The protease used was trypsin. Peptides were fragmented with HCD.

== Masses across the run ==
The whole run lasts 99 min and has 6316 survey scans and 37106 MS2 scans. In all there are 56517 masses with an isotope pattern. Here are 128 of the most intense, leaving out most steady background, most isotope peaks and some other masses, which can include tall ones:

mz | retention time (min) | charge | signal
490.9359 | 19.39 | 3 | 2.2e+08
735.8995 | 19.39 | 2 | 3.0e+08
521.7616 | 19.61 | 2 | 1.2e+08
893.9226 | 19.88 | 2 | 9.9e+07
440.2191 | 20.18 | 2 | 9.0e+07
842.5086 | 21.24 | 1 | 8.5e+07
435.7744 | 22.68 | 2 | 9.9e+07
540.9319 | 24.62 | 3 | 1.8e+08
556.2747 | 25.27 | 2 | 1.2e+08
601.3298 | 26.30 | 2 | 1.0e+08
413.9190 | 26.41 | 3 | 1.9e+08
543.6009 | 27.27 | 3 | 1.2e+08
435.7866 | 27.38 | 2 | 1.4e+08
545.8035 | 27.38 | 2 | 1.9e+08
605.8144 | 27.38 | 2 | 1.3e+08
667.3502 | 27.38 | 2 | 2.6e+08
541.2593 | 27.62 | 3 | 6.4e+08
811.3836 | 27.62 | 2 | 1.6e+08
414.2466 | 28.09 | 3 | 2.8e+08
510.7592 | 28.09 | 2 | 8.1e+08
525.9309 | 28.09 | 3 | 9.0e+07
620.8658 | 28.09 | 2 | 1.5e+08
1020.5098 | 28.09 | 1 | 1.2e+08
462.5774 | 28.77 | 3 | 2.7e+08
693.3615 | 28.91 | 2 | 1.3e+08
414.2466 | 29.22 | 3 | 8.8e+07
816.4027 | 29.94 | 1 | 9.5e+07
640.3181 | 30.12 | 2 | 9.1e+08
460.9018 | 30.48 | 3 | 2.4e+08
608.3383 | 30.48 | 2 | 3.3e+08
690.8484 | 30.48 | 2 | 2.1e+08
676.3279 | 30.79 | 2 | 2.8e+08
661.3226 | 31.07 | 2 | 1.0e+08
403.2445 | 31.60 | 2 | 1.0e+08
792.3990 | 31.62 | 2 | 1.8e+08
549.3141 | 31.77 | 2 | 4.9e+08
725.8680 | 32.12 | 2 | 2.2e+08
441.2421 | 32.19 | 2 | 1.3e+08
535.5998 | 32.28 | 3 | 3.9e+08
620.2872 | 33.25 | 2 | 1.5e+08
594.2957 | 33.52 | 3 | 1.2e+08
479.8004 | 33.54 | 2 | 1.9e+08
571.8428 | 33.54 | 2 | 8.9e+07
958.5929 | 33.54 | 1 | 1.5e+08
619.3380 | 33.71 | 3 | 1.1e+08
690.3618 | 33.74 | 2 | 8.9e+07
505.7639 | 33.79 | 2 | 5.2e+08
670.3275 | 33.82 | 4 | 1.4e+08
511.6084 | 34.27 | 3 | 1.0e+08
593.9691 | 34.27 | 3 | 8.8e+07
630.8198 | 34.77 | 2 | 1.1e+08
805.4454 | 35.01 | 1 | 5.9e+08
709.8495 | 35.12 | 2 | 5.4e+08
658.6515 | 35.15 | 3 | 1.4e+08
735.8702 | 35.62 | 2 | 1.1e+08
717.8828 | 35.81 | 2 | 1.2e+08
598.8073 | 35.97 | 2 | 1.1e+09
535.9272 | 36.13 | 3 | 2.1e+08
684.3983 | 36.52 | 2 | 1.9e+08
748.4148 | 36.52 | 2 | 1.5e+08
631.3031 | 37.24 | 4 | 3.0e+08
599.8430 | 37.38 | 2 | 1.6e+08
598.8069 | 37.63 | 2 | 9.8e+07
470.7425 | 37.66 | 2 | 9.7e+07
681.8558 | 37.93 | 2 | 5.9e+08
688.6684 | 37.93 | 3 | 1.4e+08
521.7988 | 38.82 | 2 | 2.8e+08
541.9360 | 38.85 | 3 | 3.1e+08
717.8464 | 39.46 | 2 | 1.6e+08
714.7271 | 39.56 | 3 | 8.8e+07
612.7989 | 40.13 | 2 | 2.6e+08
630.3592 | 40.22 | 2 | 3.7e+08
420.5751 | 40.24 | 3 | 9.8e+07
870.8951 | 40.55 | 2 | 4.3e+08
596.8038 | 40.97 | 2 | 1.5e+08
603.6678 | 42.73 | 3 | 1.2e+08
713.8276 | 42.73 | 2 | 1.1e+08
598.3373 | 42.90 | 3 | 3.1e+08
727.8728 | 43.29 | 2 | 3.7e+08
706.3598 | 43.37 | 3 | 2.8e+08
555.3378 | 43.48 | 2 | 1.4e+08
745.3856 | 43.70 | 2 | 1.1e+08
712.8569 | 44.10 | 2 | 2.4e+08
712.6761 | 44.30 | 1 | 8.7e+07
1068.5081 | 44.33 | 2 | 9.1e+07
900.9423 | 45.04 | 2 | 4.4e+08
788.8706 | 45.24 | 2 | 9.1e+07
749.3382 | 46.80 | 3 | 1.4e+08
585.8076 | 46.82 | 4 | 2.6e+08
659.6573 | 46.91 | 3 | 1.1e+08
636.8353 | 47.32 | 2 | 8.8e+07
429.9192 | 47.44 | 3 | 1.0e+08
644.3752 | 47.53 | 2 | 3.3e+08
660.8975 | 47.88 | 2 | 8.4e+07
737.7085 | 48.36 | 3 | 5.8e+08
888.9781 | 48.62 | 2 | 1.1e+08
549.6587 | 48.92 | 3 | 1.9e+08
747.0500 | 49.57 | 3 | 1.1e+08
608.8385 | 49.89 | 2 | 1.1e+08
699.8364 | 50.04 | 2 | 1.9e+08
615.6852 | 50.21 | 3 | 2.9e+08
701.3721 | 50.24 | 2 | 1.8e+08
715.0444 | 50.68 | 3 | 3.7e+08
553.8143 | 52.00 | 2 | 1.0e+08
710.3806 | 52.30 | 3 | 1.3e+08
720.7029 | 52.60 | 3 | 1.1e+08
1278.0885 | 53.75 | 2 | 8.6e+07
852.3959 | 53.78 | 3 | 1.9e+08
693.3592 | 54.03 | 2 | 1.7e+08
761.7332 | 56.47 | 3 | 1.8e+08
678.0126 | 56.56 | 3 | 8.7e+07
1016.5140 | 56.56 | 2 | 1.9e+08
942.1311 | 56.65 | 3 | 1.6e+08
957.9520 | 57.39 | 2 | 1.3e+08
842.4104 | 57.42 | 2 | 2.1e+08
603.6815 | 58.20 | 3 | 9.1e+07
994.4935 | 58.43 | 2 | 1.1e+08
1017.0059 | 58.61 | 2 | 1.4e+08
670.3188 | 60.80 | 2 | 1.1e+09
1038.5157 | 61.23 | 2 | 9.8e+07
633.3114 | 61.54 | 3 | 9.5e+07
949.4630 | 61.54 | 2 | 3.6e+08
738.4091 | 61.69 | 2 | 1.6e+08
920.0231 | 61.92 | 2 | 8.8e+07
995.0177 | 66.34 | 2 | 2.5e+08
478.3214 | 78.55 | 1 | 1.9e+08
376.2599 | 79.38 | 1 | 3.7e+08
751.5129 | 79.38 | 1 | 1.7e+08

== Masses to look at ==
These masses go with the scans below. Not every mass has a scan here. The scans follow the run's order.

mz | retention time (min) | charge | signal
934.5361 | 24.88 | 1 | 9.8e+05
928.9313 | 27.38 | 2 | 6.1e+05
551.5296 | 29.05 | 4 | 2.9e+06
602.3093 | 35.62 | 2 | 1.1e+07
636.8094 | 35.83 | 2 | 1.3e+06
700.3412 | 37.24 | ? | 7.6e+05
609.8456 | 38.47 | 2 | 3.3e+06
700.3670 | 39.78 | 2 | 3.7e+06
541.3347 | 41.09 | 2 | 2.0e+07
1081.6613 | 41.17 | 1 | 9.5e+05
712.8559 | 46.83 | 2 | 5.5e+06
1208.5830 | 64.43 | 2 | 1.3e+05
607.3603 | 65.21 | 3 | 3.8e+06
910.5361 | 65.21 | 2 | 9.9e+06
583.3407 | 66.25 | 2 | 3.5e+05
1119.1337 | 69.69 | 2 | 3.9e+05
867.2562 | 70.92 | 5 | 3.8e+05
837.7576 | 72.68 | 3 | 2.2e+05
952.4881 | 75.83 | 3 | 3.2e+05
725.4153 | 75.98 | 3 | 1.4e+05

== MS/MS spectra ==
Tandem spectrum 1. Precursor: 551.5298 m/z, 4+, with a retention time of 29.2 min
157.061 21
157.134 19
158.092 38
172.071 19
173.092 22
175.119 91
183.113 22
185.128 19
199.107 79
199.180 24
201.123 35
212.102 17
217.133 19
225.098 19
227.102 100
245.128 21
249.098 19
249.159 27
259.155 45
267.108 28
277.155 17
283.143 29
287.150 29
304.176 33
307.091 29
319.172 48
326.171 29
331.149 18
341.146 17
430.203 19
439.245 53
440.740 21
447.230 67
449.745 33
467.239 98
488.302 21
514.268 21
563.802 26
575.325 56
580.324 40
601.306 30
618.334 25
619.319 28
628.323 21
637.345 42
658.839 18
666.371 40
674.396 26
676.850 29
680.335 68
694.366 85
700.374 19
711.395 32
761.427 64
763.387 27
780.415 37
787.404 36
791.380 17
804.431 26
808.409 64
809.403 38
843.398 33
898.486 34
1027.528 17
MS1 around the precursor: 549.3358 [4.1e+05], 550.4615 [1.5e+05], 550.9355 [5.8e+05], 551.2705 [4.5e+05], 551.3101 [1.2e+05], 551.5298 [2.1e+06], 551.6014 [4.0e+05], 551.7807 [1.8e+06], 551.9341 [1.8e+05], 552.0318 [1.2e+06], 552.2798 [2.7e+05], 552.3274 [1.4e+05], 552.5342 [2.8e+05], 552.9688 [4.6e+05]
Ions assigned: nothing assigned
Proposed peptides: no reliable match

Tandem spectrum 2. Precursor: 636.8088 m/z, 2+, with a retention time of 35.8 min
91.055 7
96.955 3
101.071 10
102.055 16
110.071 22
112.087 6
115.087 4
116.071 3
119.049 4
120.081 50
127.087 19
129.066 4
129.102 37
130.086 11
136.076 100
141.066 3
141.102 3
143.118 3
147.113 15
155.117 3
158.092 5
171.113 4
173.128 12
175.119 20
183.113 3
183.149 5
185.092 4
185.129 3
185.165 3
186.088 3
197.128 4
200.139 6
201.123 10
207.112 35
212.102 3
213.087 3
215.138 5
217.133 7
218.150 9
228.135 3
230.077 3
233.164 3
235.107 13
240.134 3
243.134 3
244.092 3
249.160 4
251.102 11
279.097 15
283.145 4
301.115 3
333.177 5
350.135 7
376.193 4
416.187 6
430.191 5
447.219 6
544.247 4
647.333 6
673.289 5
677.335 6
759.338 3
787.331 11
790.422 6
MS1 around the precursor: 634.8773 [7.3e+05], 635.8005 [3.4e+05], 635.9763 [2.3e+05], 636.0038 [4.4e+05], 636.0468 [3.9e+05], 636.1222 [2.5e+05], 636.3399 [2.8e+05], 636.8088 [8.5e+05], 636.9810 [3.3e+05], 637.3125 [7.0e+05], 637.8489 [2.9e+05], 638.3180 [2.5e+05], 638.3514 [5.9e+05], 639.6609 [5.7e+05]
Ions assigned: 147.113 = y1; 218.150 = y2; 333.177 = y3; 447.219 = y4; 647.333 = y6; 235.107 = b2; 350.135 = b3; 129.102 = y1-H2O; 130.086 = y1-NH3; 200.139 = y2-H2O; 201.123 = y2-NH3; 430.191 = y4-NH3; 207.112 = a2; 301.115 = internal-NDA; 136.076 = Imm-Y
Proposed peptides: {"AYDYLSINDAK": "99%"}

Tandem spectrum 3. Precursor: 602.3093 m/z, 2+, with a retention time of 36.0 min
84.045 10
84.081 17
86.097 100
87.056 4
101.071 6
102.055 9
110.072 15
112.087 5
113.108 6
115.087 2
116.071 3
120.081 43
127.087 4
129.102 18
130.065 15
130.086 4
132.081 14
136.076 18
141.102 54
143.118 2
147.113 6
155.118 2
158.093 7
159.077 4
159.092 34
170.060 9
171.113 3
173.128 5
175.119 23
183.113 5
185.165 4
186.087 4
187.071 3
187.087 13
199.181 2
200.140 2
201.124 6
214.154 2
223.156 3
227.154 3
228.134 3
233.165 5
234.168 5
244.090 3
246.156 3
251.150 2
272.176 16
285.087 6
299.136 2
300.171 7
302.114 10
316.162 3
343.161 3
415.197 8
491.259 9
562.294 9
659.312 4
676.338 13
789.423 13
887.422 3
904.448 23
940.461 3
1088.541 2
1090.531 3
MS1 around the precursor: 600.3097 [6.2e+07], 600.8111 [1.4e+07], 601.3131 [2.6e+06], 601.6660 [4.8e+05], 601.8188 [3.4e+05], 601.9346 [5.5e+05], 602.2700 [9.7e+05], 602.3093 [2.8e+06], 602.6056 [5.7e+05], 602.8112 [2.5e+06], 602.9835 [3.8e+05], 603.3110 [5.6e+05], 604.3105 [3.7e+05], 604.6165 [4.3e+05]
Ions assigned: 175.119 = y1; 246.156 = y2; 491.259 = y5; 562.294 = y6; 676.338 = y7; 789.423 = y8; 904.448 = y9; 1090.531 = y10; 300.171 = b2; 415.197 = b3; 158.093 = y1-NH3; 316.162 = y3-NH3; 659.312 = y7-NH3; 887.422 = y9-NH3; 940.461 = b9-H2O; 272.176 = a2; 159.077 = internal-GT; 186.087 = internal-NA; 200.140 = internal-LN-CO; 228.134 = internal-LN; 302.114 = internal-WD; 343.161 = internal-DLN; 86.097 = Imm-L/I; 87.056 = Imm-N; 112.087 = Imm-R-NH3; 159.092 = Imm-W
Proposed peptides: {"LWDLNAGTSAR": "99%"}

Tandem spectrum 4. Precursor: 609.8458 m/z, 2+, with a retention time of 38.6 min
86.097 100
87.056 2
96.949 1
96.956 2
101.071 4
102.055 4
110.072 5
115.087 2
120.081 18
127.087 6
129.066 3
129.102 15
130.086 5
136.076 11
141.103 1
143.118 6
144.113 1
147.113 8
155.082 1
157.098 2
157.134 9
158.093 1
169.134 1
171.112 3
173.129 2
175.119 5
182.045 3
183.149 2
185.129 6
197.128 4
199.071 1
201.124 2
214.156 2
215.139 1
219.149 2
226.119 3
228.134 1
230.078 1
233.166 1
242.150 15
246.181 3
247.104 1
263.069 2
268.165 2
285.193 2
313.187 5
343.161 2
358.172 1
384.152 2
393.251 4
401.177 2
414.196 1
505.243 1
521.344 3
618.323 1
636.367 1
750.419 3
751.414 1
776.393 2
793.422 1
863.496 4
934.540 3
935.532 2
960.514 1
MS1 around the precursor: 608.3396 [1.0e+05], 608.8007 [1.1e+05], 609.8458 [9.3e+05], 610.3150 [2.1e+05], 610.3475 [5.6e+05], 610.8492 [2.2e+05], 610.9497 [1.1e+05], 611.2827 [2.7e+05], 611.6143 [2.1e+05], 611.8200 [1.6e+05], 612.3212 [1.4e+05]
Ions assigned: nothing assigned
Proposed peptides: unassigned

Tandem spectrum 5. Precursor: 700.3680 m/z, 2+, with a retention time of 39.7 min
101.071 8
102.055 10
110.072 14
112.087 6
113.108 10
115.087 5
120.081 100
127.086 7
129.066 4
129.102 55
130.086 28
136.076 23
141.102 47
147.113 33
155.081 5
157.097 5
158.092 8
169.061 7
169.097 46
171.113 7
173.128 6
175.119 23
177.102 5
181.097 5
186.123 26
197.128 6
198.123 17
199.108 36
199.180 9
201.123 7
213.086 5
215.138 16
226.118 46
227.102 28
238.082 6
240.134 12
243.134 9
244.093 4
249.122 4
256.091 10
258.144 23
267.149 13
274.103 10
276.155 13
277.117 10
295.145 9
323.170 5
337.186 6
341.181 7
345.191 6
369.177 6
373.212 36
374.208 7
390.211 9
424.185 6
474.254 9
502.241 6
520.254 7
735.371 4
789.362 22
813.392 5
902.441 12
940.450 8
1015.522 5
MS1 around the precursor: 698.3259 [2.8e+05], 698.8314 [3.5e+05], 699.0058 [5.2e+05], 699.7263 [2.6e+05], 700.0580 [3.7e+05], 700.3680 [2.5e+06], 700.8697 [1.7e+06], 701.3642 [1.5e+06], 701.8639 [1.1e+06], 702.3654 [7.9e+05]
Ions assigned: 147.113 = y1; 276.155 = y2; 373.212 = y3; 474.254 = y4; 390.211 = b3; 813.392 = b6; 129.102 = y1-H2O; 130.086 = y1-NH3; 258.144 = y2-H2O; 520.254 = b4-NH3; 177.102 = a2; 424.185 = internal-FFE; 102.055 = Imm-E; 120.081 = Imm-F
Proposed peptides: {"FGK(+57.02)FFEITPEK": "45%", "(+57.02)-FGKFFEITPEK": "25%", "another sequence or form": "30%"}

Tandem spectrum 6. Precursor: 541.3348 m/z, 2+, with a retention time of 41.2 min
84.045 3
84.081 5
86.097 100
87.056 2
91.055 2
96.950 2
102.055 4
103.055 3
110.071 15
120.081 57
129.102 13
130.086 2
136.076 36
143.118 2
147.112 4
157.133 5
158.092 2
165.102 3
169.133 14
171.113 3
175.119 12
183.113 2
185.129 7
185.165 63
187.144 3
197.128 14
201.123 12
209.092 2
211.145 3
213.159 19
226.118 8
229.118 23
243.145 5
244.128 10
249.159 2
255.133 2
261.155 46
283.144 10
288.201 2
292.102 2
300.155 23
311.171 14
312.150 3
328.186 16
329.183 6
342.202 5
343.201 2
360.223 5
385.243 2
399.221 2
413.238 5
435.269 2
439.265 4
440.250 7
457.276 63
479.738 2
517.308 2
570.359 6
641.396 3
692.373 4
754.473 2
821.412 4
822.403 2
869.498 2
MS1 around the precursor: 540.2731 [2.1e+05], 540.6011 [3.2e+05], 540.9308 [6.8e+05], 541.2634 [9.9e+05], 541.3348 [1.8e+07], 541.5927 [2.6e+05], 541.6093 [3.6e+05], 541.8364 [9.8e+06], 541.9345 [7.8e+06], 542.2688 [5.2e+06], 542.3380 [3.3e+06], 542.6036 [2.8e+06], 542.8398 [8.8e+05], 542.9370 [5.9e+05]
Ions assigned: 147.112 = y1; 261.155 = y2; 360.223 = y3; 457.276 = y4; 570.359 = y5; 641.396 = y6; 754.473 = y7; 213.159 = b2; 328.186 = b3; 129.102 = y1-H2O; 130.086 = y1-NH3; 243.145 = y2-H2O; 244.128 = y2-NH3; 343.201 = y3-NH3; 439.265 = y4-H2O; 440.250 = y4-NH3; 185.165 = a2; 157.133 = internal-LA-CO; 169.133 = internal-PV-CO; 185.129 = internal-LA; 197.128 = internal-PV; 201.123 = internal-LD-CO; 211.145 = internal-IP; 229.118 = internal-LD; 300.155 = internal-DLA; 311.171 = internal-PVN; 342.202 = internal-LDL; 413.238 = internal-LDLA; 84.081 = Imm-K-NH3; 86.097 = Imm-L/I; 87.056 = Imm-N
Proposed peptides: {"VLDLAIPVNK": "99%"}

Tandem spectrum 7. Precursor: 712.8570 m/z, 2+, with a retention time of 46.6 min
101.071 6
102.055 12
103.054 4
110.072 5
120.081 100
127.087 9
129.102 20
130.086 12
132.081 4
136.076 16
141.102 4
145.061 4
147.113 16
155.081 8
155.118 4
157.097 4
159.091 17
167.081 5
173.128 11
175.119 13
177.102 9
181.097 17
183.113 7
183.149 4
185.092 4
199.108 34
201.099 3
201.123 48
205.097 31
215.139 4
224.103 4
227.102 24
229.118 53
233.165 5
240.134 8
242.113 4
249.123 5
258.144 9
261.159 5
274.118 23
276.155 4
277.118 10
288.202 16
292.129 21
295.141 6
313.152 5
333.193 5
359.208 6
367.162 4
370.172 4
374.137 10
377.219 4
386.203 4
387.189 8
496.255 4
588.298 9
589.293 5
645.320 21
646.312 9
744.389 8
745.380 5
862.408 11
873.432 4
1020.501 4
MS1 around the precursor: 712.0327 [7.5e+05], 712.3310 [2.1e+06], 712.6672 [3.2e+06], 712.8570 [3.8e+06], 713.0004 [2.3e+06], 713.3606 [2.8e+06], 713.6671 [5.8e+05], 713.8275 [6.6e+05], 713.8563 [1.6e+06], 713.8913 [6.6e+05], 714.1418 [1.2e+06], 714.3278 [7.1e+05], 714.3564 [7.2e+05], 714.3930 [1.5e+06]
Ions assigned: 147.113 = y1; 276.155 = y2; 588.298 = y5; 645.320 = y6; 744.389 = y7; 873.432 = y8; 1020.501 = y9; 205.097 = b2; 292.129 = b3; 129.102 = y1-H2O; 130.086 = y1-NH3; 258.144 = y2-H2O; 386.203 = y3-H2O; 387.189 = y3-NH3; 274.118 = b3-H2O; 177.102 = a2; 224.103 = internal-GPS-H2O; 242.113 = internal-GPS; 295.141 = internal-PSQ-H2O; 313.152 = internal-PSQ; 370.172 = internal-GPSQ; 101.071 = Imm-Q; 102.055 = Imm-E; 120.081 = Imm-F
Proposed peptides: {"FGSLFEVGPSQEK": "99%"}

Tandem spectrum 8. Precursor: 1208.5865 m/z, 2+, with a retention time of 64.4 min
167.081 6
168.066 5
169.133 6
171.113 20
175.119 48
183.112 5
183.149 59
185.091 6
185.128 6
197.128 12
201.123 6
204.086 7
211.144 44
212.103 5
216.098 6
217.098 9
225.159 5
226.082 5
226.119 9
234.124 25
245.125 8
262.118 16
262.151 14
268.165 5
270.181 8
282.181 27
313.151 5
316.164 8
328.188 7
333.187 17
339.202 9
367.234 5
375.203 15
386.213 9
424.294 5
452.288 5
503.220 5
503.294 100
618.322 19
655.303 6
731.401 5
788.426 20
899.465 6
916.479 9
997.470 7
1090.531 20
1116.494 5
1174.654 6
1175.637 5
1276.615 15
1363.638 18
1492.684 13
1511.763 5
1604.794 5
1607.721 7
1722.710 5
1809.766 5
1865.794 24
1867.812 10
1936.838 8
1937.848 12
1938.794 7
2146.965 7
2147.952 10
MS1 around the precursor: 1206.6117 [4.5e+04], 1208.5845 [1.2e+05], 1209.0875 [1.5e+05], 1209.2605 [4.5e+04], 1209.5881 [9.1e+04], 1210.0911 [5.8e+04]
Ions assigned: 175.119 = y1; 262.151 = y2; 333.187 = y3; 503.294 = y5; 618.322 = y6; 731.401 = y7; 788.426 = y8; 916.479 = y9; 1090.531 = y10; 1276.615 = y11; 1363.638 = y12; 1492.684 = y13; 1607.721 = y14; 1865.794 = y17; 1936.838 = y18; 2146.965 = y20; 171.113 = b2; 270.181 = b3; 367.234 = b4; 245.125 = y2-NH3; 316.164 = y3-NH3; 899.465 = y9-NH3; 169.133 = internal-VP-CO; 183.149 = internal-PL-CO; 185.128 = internal-LA; 197.128 = internal-VP; 211.144 = internal-PL; 216.098 = internal-AGS; 282.181 = internal-PLA; 339.202 = internal-PLAG; 1937.848 = y18 isotope; 2147.952 = y20 isotope
Proposed peptides: {"GLVPLAGSNDESWC(+71.04)QGLDGLASR": "90%"}

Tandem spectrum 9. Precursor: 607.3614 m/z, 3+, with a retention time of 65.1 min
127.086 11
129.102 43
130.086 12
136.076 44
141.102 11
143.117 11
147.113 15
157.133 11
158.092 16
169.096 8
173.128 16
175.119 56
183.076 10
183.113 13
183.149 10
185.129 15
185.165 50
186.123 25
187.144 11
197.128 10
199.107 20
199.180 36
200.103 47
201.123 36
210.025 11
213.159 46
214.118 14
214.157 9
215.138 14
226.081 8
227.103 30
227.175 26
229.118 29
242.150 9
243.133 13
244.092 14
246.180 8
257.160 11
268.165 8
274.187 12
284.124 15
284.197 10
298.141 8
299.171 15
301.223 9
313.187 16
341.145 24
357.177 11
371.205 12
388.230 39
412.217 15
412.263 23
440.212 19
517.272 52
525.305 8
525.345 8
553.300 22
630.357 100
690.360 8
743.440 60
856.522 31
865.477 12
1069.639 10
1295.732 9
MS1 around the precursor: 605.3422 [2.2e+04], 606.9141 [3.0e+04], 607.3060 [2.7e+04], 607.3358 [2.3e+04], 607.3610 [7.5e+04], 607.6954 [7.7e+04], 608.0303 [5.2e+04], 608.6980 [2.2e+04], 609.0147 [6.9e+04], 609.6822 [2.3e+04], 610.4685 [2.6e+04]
Ions assigned: 175.119 = y1; 274.187 = y2; 388.230 = y3; 517.272 = y4; 630.357 = y5; 743.440 = y6; 856.522 = y7; 1069.639 = y10; 1295.732 = y12; 213.159 = b2; 284.197 = b3; 525.345 = b5; 865.477 = b9; 158.092 = y1-NH3; 257.160 = y2-NH3; 371.205 = y3-NH3; 185.165 = a2; 186.123 = internal-NV-CO; 199.107 = internal-PE-CO; 199.180 = internal-LL-CO; 200.103 = internal-AQ; 214.118 = internal-NV; 214.157 = internal-QI-CO; 215.138 = internal-LE-CO; 226.081 = internal-EN-H2O; 227.103 = internal-PE; 227.175 = internal-LL; 242.150 = internal-QI; 243.133 = internal-LE; 244.092 = internal-EN; 284.124 = internal-PEG; 299.171 = internal-VAQ; 313.187 = internal-AQI; 341.145 = internal-PEGG; 357.177 = internal-LEN; 440.212 = internal-PEGGV; 553.300 = internal-PEGGVL
Proposed peptides: {"LVAQIPEGGVLLLENVR": "50%", "LVAQLPEGGVLLLENVR": "50%"}

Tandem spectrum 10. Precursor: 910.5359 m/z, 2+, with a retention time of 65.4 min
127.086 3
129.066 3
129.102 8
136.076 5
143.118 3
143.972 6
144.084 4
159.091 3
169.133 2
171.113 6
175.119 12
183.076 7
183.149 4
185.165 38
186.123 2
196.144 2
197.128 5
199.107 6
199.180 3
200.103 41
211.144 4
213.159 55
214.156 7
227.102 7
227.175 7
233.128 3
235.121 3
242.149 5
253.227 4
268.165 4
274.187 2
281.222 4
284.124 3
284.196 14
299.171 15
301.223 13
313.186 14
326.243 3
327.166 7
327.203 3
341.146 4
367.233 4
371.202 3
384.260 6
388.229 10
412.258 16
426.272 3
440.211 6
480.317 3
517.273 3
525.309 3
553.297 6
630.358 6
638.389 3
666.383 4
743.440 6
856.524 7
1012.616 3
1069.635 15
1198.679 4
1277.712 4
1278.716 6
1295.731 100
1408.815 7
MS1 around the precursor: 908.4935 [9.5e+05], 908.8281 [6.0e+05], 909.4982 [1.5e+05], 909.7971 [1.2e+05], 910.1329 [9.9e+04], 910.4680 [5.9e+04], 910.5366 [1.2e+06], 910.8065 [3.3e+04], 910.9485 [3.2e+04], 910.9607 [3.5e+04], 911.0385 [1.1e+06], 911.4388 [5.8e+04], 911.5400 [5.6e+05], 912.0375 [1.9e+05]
Ions assigned: 175.119 = y1; 274.187 = y2; 388.229 = y3; 517.273 = y4; 630.358 = y5; 743.440 = y6; 856.524 = y7; 1012.616 = y9; 1069.635 = y10; 1198.679 = y11; 1295.731 = y12; 1408.815 = y13; 213.159 = b2; 284.196 = b3; 412.258 = b4; 371.202 = y3-NH3; 1277.712 = y12-H2O; 185.165 = a2; 384.260 = a4; 143.118 = internal-VA-CO; 171.113 = internal-VA; 183.149 = internal-IP-CO; 199.107 = internal-PE-CO; 199.180 = internal-LL-CO; 200.103 = internal-AQ; 211.144 = internal-IP; 214.156 = internal-QI-CO; 227.102 = internal-PE; 227.175 = internal-LL; 242.149 = internal-QI; 284.124 = internal-PEG; 299.171 = internal-VAQ; 313.186 = internal-AQI; 326.243 = internal-VLL; 327.203 = internal-GGVL; 341.146 = internal-PEGG; 440.211 = internal-PEGGV; 553.297 = internal-PEGGVL
Proposed peptides: {"LVAQIPEGGVLLLENVR": "50%", "LVAQLPEGGVLLLENVR": "50%"}

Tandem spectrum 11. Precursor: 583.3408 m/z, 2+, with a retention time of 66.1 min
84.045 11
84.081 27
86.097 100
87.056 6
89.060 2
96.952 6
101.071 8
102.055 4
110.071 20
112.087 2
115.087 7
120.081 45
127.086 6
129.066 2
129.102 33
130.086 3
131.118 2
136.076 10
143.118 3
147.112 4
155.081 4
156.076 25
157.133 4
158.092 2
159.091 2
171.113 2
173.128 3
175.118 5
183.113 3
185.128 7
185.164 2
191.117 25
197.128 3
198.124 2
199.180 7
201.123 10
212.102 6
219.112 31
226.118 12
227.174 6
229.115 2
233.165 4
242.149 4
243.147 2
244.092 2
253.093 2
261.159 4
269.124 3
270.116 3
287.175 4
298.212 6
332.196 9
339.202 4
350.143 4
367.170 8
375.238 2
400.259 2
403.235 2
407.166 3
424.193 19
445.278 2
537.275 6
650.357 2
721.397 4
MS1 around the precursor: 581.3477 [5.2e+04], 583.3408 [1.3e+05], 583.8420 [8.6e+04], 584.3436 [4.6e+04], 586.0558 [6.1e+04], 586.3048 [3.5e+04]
Ions assigned: 156.076 = y1; 270.116 = y2; 367.170 = y3; 424.193 = y4; 537.275 = y5; 650.357 = y6; 721.397 = y7; 219.112 = b2; 332.196 = b3; 445.278 = b4; 253.093 = y2-NH3; 350.143 = y3-NH3; 407.166 = y4-NH3; 191.117 = a2; 127.086 = internal-GP-CO; 143.118 = internal-LG-CO; 155.081 = internal-GP; 157.133 = internal-LA-CO; 171.113 = internal-LG; 185.128 = internal-LA; 199.180 = internal-LL-CO; 212.102 = internal-PN; 227.174 = internal-LL; 233.165 = internal-FL-CO; 261.159 = internal-FL; 269.124 = internal-GPN; 298.212 = internal-LLA; 86.097 = Imm-L/I; 87.056 = Imm-N; 110.071 = Imm-H; 120.081 = Imm-F
Proposed peptides: {"AFLLALLGPNH": "99%"}

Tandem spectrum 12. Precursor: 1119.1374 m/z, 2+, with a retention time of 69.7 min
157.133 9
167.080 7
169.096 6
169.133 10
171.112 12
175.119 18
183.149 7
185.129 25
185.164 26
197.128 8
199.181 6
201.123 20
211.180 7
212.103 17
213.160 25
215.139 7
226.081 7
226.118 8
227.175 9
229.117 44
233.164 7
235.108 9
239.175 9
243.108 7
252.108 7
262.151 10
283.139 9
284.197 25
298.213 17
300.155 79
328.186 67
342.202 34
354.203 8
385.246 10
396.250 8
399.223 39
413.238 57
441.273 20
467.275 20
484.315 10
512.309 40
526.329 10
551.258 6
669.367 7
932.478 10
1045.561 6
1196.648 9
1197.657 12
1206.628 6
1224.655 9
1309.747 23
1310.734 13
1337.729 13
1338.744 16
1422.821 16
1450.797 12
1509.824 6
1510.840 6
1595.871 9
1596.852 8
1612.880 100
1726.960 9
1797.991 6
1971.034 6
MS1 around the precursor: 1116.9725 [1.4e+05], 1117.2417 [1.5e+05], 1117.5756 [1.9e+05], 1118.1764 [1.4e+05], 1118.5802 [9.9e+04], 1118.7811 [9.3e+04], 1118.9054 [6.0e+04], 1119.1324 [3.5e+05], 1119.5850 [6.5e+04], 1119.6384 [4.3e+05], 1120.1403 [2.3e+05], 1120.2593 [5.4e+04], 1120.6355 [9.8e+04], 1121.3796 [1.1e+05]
Ions assigned: 1612.880 = y15; 213.160 = b2; 328.186 = b3; 441.273 = b4; 512.309 = b5; 185.164 = a2; 484.315 = a5; 283.139 = internal-PGQ; 298.213 = internal-LAI; 300.155 = internal-DLA; 342.202 = internal-LDL; 413.238 = internal-LDLA; 467.275 = internal-PVNR
Proposed peptides: {"VLDLAIPVNRPGQLQSFLLSG": "25%", "VLDLAIPVNRPGQIQSFLLSG": "25%", "VLDLALPVNRPGQLQSFLLSG": "25%", "another sequence or form": "25%"}

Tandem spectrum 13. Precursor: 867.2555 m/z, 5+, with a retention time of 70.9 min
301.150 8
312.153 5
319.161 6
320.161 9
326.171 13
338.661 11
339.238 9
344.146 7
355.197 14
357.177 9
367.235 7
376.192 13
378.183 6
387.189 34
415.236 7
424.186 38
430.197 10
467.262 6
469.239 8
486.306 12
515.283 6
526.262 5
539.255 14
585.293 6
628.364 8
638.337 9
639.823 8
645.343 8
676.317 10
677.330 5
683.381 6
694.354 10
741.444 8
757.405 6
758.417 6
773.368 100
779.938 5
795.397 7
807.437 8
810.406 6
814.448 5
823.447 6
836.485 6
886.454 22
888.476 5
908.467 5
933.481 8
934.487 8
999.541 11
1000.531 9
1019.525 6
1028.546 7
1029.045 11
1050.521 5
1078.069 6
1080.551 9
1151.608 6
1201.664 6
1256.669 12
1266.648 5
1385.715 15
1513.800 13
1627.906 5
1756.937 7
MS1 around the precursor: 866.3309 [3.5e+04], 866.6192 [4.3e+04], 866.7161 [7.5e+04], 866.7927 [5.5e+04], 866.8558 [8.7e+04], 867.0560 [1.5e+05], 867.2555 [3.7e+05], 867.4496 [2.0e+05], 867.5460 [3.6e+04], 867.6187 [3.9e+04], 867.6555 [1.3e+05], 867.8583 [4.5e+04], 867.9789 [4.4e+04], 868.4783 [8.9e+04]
Ions assigned: 376.192 = y3; 539.255 = y4; 676.317 = y5; 338.661 = y5++; 773.368 = y6; 387.189 = y6++; 886.454 = y7; 999.541 = y8; 1256.669 = y11; 1385.715 = y12; 1513.800 = y13; 757.405 = y13++; 1028.546 = y18++; 1078.069 = y19++; 1151.608 = y20++; 1000.531 = y26+++; 424.186 = b3; 378.183 = y6-H2O++; 1019.525 = y18-H2O++; 301.150 = internal-VNS; 344.146 = internal-DLD; 355.197 = internal-PEK; 357.177 = internal-LQD; 467.262 = internal-PQLQ; 469.239 = internal-PEKN; 694.354 = internal-PEKNPQ; 1029.045 = y18++ isotope
Proposed peptides: {"FFEITPEKNPQLQDLDIFVNSVEIKEGSLLLPHYNSR via the M+2 peak": "45%", "FFEITPEKNPQLQDLDIFVNSVEIKEGSILLPHYNSR via the M+2 peak": "45%"}

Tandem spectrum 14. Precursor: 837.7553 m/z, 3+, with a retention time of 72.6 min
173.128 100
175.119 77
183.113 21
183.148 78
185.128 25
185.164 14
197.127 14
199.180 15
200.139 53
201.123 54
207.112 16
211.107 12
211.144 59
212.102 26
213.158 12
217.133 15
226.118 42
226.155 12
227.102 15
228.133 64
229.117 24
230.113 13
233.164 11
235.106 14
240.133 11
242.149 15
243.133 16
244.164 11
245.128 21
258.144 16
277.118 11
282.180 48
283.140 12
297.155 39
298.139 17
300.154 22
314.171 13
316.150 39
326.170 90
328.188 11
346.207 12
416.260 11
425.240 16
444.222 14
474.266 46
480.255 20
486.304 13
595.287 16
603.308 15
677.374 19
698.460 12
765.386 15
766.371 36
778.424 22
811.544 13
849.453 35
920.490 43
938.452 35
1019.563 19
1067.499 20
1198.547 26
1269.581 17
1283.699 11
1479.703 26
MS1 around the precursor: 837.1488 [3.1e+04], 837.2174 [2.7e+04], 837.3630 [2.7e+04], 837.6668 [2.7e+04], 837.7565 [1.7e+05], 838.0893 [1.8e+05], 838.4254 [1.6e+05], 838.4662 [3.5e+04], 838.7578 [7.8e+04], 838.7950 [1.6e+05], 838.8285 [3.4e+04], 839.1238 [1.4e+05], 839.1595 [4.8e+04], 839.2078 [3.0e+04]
Ions assigned: 175.119 = y1; 474.266 = y4; 603.308 = y5; 766.371 = y6; 938.452 = y8; 1067.499 = y9; 1198.547 = y10; 1269.581 = y11; 1479.703 = y13; 228.133 = b2; 211.107 = b2-NH3; 297.155 = b3-H2O; 298.139 = b3-NH3; 444.222 = b4-H2O; 200.139 = a2; 212.102 = internal-AAS-H2O; 230.113 = internal-AAS; 240.133 = internal-ASV-H2O; 258.144 = internal-ASV; 282.180 = internal-PLA; 300.154 = internal-EGL; 314.171 = internal-IEA
Proposed peptides: {"NLSFIEAASVPLAMETAYEGLER": "90%"}
Another precursor seems to contribute: LAGTSSVINNLPLDVVAATFNLQR (3+), giving 185.128 = b2; 242.149 = b3; 416.260 = y3; 677.374 = y5; 849.453 = y7; 920.490 = y8; 1019.563 = y9

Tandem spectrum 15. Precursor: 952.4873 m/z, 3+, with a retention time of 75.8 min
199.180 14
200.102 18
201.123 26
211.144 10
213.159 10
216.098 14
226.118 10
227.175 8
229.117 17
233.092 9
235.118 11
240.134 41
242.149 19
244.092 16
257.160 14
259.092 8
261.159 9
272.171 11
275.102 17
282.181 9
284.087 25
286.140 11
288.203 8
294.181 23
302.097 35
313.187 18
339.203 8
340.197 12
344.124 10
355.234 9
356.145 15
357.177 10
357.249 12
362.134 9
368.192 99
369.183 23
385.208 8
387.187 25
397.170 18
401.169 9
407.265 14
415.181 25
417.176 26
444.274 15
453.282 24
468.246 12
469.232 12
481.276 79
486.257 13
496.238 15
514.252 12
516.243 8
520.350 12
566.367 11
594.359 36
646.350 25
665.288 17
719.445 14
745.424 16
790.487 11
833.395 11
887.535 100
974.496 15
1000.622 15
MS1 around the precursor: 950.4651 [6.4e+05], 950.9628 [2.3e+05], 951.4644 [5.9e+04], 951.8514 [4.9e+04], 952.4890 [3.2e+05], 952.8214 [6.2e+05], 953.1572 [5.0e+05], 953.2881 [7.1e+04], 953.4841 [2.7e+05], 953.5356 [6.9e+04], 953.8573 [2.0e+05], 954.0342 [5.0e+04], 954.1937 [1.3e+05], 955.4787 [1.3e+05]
Ions assigned: 294.181 = y2; 407.265 = y3; 520.350 = y4; 719.445 = y6; 790.487 = y7; 887.535 = y8; 444.274 = y8++; 1000.622 = y9; 302.097 = b3; 415.181 = b4; 514.252 = b5; 833.395 = b8; 284.087 = b3-H2O; 397.170 = b4-H2O; 496.238 = b5-H2O; 387.187 = a4; 486.257 = a5; 240.134 = internal-PAA; 282.181 = internal-IPA; 286.140 = internal-GDL; 313.187 = internal-AQI; 355.234 = internal-QII; 368.192 = internal-PAAQ; 385.208 = internal-GDLV; 481.276 = internal-PAAQI; 594.359 = internal-PAAQII
Proposed peptides: {"EGDLVYGVTNWEEYSLIPAAQIIFK": "90%"}

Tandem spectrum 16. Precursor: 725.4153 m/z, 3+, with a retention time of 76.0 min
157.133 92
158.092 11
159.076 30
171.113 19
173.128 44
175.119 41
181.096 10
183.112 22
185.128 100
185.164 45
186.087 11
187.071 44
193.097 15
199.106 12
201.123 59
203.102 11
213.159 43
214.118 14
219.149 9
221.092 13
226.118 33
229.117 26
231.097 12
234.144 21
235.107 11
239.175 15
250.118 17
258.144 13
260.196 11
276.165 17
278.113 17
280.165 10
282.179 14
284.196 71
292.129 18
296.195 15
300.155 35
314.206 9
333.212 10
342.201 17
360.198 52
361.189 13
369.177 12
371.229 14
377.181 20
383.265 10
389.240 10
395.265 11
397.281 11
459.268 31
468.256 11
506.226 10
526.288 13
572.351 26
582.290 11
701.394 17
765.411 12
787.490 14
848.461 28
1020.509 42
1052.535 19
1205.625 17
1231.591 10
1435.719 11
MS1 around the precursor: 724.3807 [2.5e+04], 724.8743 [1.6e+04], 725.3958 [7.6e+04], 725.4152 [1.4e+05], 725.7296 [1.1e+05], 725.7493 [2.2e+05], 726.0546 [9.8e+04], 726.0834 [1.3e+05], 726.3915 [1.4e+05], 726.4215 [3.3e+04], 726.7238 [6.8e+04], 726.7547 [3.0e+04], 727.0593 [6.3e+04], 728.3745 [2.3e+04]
Ions assigned: 234.144 = y2; 333.212 = y3; 787.490 = y7; 187.071 = b2; 300.155 = b3; 159.076 = a2
Proposed peptides: {"DALLSLGYAVSPTVLDLLVSK": "90%"}

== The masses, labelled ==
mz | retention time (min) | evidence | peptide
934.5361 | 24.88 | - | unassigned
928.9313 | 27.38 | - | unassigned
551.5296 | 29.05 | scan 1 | unassigned
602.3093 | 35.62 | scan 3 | LWDLNAGTSAR
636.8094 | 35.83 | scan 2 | AYDYLSINDAK
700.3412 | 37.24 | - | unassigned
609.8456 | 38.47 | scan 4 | unassigned
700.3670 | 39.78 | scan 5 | FGK(+57.02)FFEITPEK (only a guess)
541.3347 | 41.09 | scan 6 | VLDLAIPVNK
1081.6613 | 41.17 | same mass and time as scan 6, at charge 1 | VLDLAIPVNK
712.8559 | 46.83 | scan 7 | FGSLFEVGPSQEK
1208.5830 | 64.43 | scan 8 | GLVPLAGSNDESWC(+71.04)QGLDGLASR
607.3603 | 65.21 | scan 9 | LVAQIPEGGVLLLENVR (I or L uncertain)
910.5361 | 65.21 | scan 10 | LVAQIPEGGVLLLENVR (I or L uncertain)
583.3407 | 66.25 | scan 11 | AFLLALLGPNH
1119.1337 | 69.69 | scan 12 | VLDLAIPVNRPGQLQSFLLSG (only a guess)
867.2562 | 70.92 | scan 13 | FFEITPEKNPQLQDLDIFVNSVEIKEGSLLLPHYNSR via the M+2 peak (I or L uncertain)
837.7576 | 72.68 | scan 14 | NLSFIEAASVPLAMETAYEGLER
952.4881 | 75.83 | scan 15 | EGDLVYGVTNWEEYSLIPAAQIIFK
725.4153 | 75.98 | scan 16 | DALLSLGYAVSPTVLDLLVSK